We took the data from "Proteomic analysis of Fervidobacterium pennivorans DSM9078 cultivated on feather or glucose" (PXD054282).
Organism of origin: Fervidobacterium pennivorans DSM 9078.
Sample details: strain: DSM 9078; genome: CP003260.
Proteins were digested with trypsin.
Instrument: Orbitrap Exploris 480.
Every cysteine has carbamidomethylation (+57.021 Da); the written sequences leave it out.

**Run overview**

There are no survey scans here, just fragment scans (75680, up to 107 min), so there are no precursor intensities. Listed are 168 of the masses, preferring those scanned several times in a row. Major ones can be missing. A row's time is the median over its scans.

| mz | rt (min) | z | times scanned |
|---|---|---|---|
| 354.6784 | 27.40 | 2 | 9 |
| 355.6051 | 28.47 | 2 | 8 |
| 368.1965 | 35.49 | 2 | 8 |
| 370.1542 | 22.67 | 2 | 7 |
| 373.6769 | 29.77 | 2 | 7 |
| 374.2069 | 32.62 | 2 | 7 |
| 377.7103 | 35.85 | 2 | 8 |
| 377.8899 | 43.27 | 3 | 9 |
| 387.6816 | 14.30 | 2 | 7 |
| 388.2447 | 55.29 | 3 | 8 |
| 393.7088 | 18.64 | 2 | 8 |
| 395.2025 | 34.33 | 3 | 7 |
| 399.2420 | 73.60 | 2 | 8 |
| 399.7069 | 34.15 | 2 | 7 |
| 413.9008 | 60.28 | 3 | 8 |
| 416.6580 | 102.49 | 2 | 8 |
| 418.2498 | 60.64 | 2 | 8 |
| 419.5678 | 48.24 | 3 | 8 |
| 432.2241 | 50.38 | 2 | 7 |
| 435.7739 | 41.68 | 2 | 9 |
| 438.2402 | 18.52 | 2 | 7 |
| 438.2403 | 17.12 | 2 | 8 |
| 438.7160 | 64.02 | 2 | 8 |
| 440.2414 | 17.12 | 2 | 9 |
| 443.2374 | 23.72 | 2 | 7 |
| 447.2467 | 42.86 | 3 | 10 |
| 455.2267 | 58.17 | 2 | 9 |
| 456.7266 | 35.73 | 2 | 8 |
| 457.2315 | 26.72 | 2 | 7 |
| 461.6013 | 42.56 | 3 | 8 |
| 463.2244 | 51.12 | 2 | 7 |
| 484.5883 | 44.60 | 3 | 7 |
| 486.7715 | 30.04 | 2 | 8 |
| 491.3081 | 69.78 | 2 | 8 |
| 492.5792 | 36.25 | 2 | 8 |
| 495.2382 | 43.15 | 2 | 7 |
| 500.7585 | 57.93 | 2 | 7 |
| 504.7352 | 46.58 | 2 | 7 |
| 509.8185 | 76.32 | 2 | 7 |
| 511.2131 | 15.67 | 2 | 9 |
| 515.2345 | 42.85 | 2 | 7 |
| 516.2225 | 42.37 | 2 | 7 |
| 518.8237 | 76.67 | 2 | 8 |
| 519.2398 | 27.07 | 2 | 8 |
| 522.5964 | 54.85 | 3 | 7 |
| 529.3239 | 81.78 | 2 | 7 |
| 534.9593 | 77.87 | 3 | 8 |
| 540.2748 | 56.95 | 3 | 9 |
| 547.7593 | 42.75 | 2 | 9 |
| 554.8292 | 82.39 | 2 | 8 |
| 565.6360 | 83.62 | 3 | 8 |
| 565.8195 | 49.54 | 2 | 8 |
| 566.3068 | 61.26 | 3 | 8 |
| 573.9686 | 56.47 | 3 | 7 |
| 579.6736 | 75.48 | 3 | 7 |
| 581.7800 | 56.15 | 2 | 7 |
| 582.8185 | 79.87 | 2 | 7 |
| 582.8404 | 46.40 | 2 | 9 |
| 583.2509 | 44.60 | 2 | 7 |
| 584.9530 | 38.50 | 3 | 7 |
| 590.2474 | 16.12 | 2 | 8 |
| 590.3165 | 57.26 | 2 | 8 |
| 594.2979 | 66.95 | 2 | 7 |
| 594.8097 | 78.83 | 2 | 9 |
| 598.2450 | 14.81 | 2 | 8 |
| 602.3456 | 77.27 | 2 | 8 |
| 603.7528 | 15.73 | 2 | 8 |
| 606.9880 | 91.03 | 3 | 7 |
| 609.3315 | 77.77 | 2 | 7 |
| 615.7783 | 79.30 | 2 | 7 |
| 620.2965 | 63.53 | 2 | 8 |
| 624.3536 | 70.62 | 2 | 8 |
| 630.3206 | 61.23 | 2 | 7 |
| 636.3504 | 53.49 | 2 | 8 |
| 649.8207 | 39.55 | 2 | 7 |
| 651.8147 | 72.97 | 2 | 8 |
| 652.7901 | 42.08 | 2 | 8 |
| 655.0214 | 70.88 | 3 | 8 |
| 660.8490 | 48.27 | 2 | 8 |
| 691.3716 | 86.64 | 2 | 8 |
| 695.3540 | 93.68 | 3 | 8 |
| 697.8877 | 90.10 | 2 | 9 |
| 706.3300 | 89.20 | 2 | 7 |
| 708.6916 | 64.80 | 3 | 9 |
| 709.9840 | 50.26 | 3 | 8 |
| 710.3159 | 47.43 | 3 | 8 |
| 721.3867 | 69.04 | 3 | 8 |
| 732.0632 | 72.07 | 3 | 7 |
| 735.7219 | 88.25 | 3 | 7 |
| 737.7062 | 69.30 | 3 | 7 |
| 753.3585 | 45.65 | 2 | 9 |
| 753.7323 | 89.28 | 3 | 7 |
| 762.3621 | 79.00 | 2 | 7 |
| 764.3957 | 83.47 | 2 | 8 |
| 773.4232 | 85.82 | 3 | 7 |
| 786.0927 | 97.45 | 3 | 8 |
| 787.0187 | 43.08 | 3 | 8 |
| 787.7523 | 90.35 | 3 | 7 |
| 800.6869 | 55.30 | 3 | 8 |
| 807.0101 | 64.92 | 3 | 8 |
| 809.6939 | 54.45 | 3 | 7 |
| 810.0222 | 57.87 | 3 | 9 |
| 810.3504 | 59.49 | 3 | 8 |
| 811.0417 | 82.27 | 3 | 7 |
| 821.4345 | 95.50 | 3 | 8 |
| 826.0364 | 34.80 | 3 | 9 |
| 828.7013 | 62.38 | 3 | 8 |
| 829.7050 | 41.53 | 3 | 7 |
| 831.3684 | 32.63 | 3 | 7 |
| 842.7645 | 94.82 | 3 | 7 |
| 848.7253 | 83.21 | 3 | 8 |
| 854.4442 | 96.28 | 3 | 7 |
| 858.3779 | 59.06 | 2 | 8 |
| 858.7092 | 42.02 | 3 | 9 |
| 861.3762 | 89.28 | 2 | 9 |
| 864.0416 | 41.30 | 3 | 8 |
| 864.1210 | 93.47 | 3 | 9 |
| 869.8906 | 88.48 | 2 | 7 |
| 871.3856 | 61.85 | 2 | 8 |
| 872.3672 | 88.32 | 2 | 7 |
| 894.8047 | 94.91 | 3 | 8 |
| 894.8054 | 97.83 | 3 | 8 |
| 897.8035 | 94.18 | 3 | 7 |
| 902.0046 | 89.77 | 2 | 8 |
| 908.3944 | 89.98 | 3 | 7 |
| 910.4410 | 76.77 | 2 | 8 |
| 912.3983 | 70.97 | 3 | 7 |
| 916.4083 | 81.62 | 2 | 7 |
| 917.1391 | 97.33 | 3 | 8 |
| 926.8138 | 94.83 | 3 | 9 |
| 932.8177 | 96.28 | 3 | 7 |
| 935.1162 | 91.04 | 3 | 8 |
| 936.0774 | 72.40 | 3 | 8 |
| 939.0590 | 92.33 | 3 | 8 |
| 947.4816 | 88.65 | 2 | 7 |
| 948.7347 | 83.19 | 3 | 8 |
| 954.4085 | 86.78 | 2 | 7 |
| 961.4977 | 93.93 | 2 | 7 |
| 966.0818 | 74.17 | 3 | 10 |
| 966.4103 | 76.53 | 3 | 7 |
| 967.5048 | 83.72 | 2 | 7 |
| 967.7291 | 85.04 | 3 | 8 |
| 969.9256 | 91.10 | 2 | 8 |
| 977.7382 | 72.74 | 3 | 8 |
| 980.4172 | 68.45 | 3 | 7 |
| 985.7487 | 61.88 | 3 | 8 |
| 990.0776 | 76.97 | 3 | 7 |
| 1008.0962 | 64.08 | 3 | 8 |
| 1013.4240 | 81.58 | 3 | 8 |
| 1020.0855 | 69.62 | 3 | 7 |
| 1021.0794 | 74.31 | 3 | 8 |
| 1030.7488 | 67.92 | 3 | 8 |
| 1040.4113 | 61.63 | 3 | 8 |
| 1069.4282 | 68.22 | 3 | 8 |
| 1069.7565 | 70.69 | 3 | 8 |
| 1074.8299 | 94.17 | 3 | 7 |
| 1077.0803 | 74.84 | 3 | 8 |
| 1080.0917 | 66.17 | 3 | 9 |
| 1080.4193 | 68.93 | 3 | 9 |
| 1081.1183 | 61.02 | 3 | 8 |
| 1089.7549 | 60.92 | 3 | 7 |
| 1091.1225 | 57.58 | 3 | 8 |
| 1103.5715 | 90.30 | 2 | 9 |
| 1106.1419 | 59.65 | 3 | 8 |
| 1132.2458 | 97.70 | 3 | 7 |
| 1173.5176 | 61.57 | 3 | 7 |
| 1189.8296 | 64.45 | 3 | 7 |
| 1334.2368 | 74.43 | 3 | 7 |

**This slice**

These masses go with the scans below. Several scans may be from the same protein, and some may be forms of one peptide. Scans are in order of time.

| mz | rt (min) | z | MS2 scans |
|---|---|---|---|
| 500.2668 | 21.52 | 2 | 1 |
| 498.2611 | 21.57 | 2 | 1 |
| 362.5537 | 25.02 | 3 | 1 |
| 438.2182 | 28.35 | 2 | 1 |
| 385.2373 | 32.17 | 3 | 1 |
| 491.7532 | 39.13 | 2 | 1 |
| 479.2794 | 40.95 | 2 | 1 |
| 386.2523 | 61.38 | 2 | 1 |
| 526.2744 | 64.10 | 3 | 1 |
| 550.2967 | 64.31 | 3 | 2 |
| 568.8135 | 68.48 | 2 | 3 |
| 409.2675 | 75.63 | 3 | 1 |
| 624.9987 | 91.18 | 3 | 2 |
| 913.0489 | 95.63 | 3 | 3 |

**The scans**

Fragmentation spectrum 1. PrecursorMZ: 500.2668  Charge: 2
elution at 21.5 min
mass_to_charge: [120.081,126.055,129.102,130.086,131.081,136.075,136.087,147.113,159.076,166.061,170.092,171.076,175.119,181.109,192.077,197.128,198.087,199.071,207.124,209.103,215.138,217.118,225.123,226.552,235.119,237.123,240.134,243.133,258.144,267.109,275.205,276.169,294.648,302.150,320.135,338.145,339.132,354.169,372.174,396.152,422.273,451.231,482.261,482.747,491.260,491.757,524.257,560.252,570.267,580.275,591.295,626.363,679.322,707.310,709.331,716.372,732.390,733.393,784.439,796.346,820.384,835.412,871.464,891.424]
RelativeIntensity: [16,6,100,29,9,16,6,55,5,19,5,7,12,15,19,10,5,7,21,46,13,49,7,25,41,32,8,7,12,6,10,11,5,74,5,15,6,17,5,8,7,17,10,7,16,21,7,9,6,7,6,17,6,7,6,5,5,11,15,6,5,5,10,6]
Best candidate: QSGTGFFKK
Match confidence: almost certain, 99%
Could also be: none
From: Cell division protein FtsA (Ferpe_0379, H9UAH6)
Assignments: y1 (147.113); y2 (275.205); y3 (422.273); y5 (626.363); y7 (784.439); y8 (871.464); y1-H2O (129.102); y1-NH3 (130.086); b2-H2O (198.087); b2-NH3 (199.071); b6-H2O (560.252); b7-H2O (707.310); b8-H2O (835.412); precursor-H2O^2+ (491.260); precursor-NH3^2+ (491.757); F immonium (120.081)

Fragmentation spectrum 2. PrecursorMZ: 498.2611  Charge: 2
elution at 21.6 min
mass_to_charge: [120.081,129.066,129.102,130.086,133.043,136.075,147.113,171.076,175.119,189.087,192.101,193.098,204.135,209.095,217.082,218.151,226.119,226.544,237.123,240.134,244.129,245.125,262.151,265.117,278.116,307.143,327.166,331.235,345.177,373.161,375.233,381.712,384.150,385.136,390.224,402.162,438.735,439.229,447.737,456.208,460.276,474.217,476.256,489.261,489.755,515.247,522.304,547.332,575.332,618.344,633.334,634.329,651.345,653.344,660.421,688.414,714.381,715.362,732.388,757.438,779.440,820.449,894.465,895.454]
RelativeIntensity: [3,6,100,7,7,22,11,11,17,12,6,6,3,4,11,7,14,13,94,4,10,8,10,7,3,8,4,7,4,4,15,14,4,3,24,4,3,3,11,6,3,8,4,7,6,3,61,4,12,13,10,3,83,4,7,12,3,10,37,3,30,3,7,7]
Best candidate: TDKEFLSR
Match confidence: almost certain, 99%
Could also be: none
From: Cell division protein FtsA (Ferpe_0379, H9UAH6)
Assignments: y1 (175.119); y2 (262.151); y3 (375.233); y4 (522.304); y5 (651.345); y6 (779.440); y6^2+ (390.224); y7 (894.465); y7^2+ (447.737); b2 (217.082); b3 (345.177); b4 (474.217); y2-NH3 (245.125); y5-H2O (633.334); y6-NH3^2+ (381.712); y7-H2O^2+ (438.735); y7-NH3^2+ (439.229); b3-H2O (327.166); b4-H2O (456.208); a2 (189.087); precursor-H2O^2+ (489.261); int(DK) (244.129); F immonium (120.081)
Further peaks fit a co-eluting peptide: TYNGTELAK, 2+, precursor 498.75. Ions: y1 (147.113); y2 (218.151); b2 (265.117); y3 (331.235); y4 (460.276); y6 (618.344); y7 (732.388); y8 (895.454)

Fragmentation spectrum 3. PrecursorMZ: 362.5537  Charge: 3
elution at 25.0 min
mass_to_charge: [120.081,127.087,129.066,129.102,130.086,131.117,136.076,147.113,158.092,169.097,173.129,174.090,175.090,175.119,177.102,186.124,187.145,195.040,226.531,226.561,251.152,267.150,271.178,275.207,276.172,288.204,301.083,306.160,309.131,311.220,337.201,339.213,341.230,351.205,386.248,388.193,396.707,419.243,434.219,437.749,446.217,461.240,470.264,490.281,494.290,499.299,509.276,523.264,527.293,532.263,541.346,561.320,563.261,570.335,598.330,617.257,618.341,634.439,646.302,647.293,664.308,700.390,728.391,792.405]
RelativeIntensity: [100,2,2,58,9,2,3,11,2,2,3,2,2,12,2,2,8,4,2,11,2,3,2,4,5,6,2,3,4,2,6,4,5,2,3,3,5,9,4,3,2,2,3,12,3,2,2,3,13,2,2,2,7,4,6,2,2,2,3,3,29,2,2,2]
Best candidate: NSLHLFVKK
Match confidence: highly likely, 95%
Could also be: none
From: Cell division protein FtsA (Ferpe_0379, H9UAH6)
Assignments: y1 (147.113); y2 (275.207); y5 (634.439); y6^2+ (386.248); y1-H2O (129.102); y1-NH3 (130.086); b4-H2O (434.219); a2 (174.090); F immonium (120.081)

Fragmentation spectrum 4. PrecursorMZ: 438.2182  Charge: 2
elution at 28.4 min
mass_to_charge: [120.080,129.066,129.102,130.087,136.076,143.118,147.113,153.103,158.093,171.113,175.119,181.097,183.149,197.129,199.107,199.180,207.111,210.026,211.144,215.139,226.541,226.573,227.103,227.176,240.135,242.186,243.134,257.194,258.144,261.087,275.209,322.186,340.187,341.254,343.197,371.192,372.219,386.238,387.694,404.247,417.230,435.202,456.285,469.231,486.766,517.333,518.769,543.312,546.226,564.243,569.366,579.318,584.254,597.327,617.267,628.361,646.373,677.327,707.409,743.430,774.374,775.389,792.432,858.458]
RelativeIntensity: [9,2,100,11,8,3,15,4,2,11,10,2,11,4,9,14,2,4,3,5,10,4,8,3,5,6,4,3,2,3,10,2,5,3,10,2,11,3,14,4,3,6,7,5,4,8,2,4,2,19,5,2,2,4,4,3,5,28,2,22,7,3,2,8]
Best candidate: TPLEMER
Match confidence: almost certain, 98%
Could also be: none
From: Cell division protein FtsA (Ferpe_0379, H9UAH6)
Assignments: y1 (175.119); y3 (435.202); y4 (564.243); y5 (677.327); y6 (774.374); y6^2+ (387.694); b2 (199.107); y1-NH3 (158.093); b2-H2O (181.097); a2 (171.113); int(PLE) (340.187)

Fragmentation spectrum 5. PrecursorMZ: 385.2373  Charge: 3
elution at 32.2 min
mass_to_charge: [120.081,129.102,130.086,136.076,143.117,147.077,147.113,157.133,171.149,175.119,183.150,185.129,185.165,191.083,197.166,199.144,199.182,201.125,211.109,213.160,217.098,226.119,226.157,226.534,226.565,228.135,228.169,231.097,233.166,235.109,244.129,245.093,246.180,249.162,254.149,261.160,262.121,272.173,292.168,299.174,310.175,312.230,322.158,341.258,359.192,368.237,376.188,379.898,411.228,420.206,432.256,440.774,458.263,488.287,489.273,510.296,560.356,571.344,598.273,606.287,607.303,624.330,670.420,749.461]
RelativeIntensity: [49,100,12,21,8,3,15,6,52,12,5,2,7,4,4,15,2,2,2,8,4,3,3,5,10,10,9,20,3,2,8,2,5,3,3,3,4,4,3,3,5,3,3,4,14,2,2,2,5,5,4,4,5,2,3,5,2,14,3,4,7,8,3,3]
Best candidate: KLYKDFIVK
Match confidence: highly likely, 90%
Could also be: none
From: Cell division protein FtsA (Ferpe_0379, H9UAH6)
Assignments: y1 (147.113); y2 (246.180); y6 (749.461); y1-H2O (129.102); y1-NH3 (130.086); y2-H2O (228.169); y3-H2O (341.258); F immonium (120.081); Y immonium (136.076)

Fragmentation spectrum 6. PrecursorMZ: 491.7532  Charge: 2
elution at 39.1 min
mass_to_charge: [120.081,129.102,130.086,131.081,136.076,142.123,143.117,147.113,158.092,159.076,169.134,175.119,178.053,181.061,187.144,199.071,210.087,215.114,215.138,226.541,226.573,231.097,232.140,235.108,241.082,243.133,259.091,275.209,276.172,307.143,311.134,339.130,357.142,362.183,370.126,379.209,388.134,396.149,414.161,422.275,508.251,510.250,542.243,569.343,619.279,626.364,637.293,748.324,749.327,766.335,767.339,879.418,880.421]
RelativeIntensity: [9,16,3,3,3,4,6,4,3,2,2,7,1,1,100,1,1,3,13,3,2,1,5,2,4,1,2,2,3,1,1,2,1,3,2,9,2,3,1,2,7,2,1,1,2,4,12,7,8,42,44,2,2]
Compared with scan 1, the neutral mass is about 17.03 Da lighter. Shared peaks include scan 1's y1, y2, y3 and y5.
Best candidate: (-17.03)-QSGTGFFKK
Match confidence: highly likely, 90%
Could also be: none
From: Cell division protein FtsA (Ferpe_0379, H9UAH6)
Assignments: y1 (147.113); y2 (275.209); y3 (422.275); y4 (569.343); y5 (626.364); b2 (199.071); b4 (357.142); b5 (414.161); y1-H2O (129.102); y1-NH3 (130.086); b2-H2O (181.061); b4-H2O (339.130); b5-H2O (396.149); F immonium (120.081)

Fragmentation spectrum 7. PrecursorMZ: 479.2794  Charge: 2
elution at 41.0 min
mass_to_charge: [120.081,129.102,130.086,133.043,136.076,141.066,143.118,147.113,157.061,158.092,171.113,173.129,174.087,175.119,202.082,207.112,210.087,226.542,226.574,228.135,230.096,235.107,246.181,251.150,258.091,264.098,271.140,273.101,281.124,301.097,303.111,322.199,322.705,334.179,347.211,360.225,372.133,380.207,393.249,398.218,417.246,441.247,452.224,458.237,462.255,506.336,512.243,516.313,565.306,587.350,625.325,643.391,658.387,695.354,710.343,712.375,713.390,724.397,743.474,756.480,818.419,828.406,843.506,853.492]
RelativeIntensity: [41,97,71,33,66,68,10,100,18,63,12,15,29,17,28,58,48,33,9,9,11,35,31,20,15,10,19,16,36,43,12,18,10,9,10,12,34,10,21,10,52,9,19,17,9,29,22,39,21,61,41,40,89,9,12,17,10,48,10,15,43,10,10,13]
Relative to scan 3, this peptide measures about 128.10 Da lighter. Shared peaks include scan 3's y1. Moved by the same mass, divided by the ion's charge: that scan's y5 to 506.336 (y4 here), y6^2+ to 322.199 (y5^2+ here).
Best candidate: NSLHLFVK
Match confidence: almost certain, 99%
Could also be: none
From: Cell division protein FtsA (Ferpe_0379, H9UAH6)
Assignments: y1 (147.113); y2 (246.181); y3 (393.249); y4 (506.336); y5 (643.391); y5^2+ (322.199); y6 (756.480); y7 (843.506); b2 (202.082); b4 (452.224); b5 (565.306); b6 (712.375); y1-H2O (129.102); y1-NH3 (130.086); b6-NH3 (695.354); a2 (174.087); int(LFV) (360.225); int(HLF) (398.218); F immonium (120.081)

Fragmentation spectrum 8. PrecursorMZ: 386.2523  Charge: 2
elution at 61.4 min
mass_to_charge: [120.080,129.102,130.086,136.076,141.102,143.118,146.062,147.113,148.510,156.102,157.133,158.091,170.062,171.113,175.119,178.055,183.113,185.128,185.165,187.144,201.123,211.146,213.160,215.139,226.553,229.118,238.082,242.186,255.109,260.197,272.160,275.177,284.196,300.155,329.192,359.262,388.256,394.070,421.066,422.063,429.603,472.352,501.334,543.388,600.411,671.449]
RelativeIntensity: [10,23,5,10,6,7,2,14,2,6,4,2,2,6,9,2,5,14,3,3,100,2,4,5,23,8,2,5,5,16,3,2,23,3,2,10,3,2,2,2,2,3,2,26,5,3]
Best candidate: DIAIVLK
Match confidence: highly likely, 95%
Could also be: none
From: Cell division protein FtsA (Ferpe_0379, H9UAH6)
Assignments: y1 (147.113); y2 (260.197); y3 (359.262); y4 (472.352); y5 (543.388); b2 (229.118); b3 (300.155); y1-H2O (129.102); y1-NH3 (130.086); y2-H2O (242.186); a2 (201.123); a3 (272.160); int(IA-CO) (157.133); int(IA) (185.128); int(IV-CO) (185.165); int(IV) (213.160); int(AIV) (284.196)

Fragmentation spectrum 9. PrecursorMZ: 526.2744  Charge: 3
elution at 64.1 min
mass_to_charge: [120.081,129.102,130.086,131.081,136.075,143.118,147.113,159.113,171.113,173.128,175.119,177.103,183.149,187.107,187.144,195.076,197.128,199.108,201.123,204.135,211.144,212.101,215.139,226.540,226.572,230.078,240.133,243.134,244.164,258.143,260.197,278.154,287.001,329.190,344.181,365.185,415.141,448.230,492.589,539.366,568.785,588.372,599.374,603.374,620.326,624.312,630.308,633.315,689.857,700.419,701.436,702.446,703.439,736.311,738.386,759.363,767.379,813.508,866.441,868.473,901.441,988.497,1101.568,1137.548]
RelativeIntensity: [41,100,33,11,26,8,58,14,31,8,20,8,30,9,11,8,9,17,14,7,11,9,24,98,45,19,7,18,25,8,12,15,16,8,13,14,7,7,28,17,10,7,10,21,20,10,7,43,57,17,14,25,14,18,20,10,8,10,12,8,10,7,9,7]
Best candidate: TPLEMERIEISMK
Match confidence: almost certain, 99%
Could also be: none
From: Cell division protein FtsA (Ferpe_0379, H9UAH6)
Assignments: y1 (147.113); y2 (278.154); y3 (365.185); y10^2+ (633.315); y11^2+ (689.857); y12^2+ (738.386); y12^3+ (492.589); b2 (199.108); y1-H2O (129.102); y1-NH3 (130.086); y10-H2O^2+ (624.312); a2 (171.113)

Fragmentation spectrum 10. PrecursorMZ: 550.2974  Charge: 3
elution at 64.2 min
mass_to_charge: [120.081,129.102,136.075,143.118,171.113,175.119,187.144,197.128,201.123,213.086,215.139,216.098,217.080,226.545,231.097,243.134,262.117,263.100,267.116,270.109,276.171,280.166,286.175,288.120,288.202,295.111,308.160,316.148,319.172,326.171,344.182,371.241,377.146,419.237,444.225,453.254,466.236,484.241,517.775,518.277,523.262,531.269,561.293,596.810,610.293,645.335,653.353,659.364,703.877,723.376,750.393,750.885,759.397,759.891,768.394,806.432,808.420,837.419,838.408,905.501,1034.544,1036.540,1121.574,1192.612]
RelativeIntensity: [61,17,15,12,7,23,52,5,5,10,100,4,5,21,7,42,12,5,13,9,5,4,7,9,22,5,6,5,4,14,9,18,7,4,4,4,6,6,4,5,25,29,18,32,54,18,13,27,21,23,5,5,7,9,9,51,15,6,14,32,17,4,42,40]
Best candidate: IETLASEVFKCPVR
Match confidence: almost certain, 99%
Could also be: none
From: Cell division protein FtsA (Ferpe_0379, H9UAH6)
Assignments: y1 (175.119); y3 (371.241); y4 (531.269); y5 (659.364); y6 (806.432); y7 (905.501); y7^2+ (453.254); y8 (1034.544); y8^2+ (517.775); y9 (1121.574); y9^2+ (561.293); y10 (1192.612); y10^2+ (596.810); y11^2+ (653.353); y12^2+ (703.877); y13^2+ (768.394); b2 (243.134); b3 (344.182); y13-H2O^2+ (759.397); y13-NH3^2+ (759.891); b3-H2O (326.171); a2 (215.139); int(PV) (197.128); int(ET-H2O) (213.086); int(SE) (217.080); int(ET) (231.097); int(ASE-H2O) (270.109); int(FK) (276.171); int(TLA) (286.175); int(ASE) (288.120); int(SEV) (316.148); F immonium (120.081); y8^2+ M+1 (518.277)

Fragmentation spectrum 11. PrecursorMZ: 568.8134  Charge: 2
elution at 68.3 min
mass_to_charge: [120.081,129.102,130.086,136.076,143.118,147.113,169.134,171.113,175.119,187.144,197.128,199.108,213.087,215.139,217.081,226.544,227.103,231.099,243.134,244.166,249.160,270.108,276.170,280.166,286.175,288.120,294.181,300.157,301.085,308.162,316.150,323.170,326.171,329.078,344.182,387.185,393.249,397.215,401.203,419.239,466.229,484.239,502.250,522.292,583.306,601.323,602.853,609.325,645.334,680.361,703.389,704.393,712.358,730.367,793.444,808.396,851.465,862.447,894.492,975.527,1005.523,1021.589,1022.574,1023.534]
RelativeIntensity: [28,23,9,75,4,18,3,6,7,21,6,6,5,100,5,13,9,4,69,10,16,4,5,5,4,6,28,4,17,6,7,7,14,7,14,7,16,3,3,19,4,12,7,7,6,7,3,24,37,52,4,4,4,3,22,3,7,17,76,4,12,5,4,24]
Compared with scan 10, the neutral mass is about 512.26 Da lighter. Recurring here: scan 10's b2 and b3. Moved by the same mass: that scan's y6 to 294.181 (y2 here), y7 to 393.249 (y3 here), y8 to 522.292 (y4 here), y9 to 609.325 (y5 here), y10 to 680.361 (y6 here).
Best candidate: IETLASEVFK
Match confidence: almost certain, 99%
Could also be: none
From: Cell division protein FtsA (Ferpe_0379, H9UAH6)
Assignments: y1 (147.113); y2 (294.181); y3 (393.249); y4 (522.292); y5 (609.325); y6 (680.361); y7 (793.444); y8 (894.492); y9 (1023.534); b2 (243.134); b3 (344.182); y1-H2O (129.102); y1-NH3 (130.086); y2-H2O (276.170); y9-H2O (1005.523); b3-H2O (326.171); a2 (215.139); int(ET-H2O) (213.087); int(SE) (217.081); int(ET) (231.099); int(ASE-H2O) (270.108); int(TLA) (286.175); int(ASE) (288.120); int(SEV) (316.150); int(ASEV) (387.185); int(LASE) (401.203); F immonium (120.081)

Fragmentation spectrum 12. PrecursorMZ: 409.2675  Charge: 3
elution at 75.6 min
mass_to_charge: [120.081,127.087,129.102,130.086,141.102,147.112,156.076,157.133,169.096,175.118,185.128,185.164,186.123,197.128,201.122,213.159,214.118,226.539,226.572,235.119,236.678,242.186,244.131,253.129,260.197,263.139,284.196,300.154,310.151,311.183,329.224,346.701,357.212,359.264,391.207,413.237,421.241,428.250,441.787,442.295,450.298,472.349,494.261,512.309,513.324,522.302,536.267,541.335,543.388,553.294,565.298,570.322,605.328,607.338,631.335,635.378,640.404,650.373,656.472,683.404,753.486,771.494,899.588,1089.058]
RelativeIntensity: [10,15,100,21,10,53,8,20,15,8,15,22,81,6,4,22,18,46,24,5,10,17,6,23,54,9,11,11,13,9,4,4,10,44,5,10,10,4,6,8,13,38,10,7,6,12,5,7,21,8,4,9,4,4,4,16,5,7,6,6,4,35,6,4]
Compared with scan 8, the neutral mass is about 454.29 Da heavier. Recurring here: scan 8's y1, y2, y3, y4 and y5. Shifted by that mass: that scan's b2 to 683.404 (b6 here).
Best candidate: NVLKDIAIVLK
Match confidence: almost certain, 99%
Could also be: none
From: Cell division protein FtsA (Ferpe_0379, H9UAH6)
Assignments: y1 (147.112); y2 (260.197); y3 (359.264); y4 (472.349); y4^2+ (236.678); y5 (543.388); y6 (656.472); y7 (771.494); y8 (899.588); y8^2+ (450.298); b2 (214.118); b5 (570.322); b6 (683.404); y1-H2O (129.102); y1-NH3 (130.086); y2-H2O (242.186); y7-H2O (753.486); y8-NH3^2+ (441.787); b5-NH3 (553.294); a2 (186.123); int(IA-CO) (157.133); int(IA) (185.128); int(VL-CO) (185.164); int(VL) (213.159); int(AIV) (284.196); int(DIA) (300.154); int(LKD) (357.212); int(DIAI) (413.237); int(KDIA) (428.250)

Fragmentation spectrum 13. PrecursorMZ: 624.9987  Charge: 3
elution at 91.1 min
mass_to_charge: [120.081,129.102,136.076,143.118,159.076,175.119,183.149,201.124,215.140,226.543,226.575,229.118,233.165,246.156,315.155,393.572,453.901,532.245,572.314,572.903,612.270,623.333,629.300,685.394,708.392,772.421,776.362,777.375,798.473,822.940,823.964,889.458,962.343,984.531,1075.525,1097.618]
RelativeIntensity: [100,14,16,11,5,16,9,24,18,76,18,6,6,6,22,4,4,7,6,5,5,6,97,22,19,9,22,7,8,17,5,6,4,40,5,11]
Best candidate: KLTDNLLADLFPNNER
Match confidence: almost certain, 99%
Could also be: none
From: Cell division protein FtsA (Ferpe_0379, H9UAH6)
Assignments: y1 (175.119); y4 (532.245); y5 (629.300); y5^2+ (315.155); y6 (776.362); y7 (889.458); y9 (1075.525); b5 (572.314); b6 (685.394); b7 (798.473); b9 (984.531); b10 (1097.618); y5-NH3 (612.270); int(DL-CO) (201.124); int(LT) (215.140); int(DL) (229.118); F immonium (120.081)

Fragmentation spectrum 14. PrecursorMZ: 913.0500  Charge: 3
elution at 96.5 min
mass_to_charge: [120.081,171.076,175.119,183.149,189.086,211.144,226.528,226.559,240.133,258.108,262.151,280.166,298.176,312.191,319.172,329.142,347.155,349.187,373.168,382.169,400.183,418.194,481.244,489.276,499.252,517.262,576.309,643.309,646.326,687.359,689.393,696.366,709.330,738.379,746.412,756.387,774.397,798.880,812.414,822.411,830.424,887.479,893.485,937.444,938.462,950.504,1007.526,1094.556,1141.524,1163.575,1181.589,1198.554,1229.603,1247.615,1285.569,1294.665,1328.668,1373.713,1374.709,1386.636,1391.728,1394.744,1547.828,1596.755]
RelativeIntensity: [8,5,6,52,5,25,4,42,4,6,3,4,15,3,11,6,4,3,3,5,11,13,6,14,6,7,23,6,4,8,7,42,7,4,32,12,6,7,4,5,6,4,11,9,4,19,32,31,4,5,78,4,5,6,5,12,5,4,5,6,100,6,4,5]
Best candidate: no confident match

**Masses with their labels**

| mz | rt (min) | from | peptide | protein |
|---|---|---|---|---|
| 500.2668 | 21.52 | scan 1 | QSGTGFFKK | Cell division protein FtsA (H9UAH6) |
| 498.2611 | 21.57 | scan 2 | TDKEFLSR | Cell division protein FtsA (H9UAH6) |
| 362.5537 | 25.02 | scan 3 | NSLHLFVKK | Cell division protein FtsA (H9UAH6) |
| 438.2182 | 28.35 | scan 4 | TPLEMER | Cell division protein FtsA (H9UAH6) |
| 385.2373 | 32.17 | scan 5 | KLYKDFIVK | Cell division protein FtsA (H9UAH6) |
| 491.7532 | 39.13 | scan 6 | (-17.03)-QSGTGFFKK | Cell division protein FtsA (H9UAH6) |
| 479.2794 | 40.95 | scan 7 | NSLHLFVK | Cell division protein FtsA (H9UAH6) |
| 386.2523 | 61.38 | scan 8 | DIAIVLK | Cell division protein FtsA (H9UAH6) |
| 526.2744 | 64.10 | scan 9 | TPLEMERIEISMK | Cell division protein FtsA (H9UAH6) |
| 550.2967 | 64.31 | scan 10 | IETLASEVFKCPVR | Cell division protein FtsA (H9UAH6) |
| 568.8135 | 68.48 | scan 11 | IETLASEVFK | Cell division protein FtsA (H9UAH6) |
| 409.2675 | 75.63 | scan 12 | NVLKDIAIVLK | Cell division protein FtsA (H9UAH6) |
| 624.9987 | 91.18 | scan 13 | KLTDNLLADLFPNNER | Cell division protein FtsA (H9UAH6) |
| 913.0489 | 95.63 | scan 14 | no label | - |

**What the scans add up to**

- Scans 1, 2, 3, 4, 5, 6, 7, 8, 9, 10, 11, 12 and 13: 12 peptides of Cell division protein FtsA (Ferpe_0379, H9UAH6). These scans cover residues 111-135, 225-248, 287-294, 309-317, 342-355 and 408-416 of its 426 residues.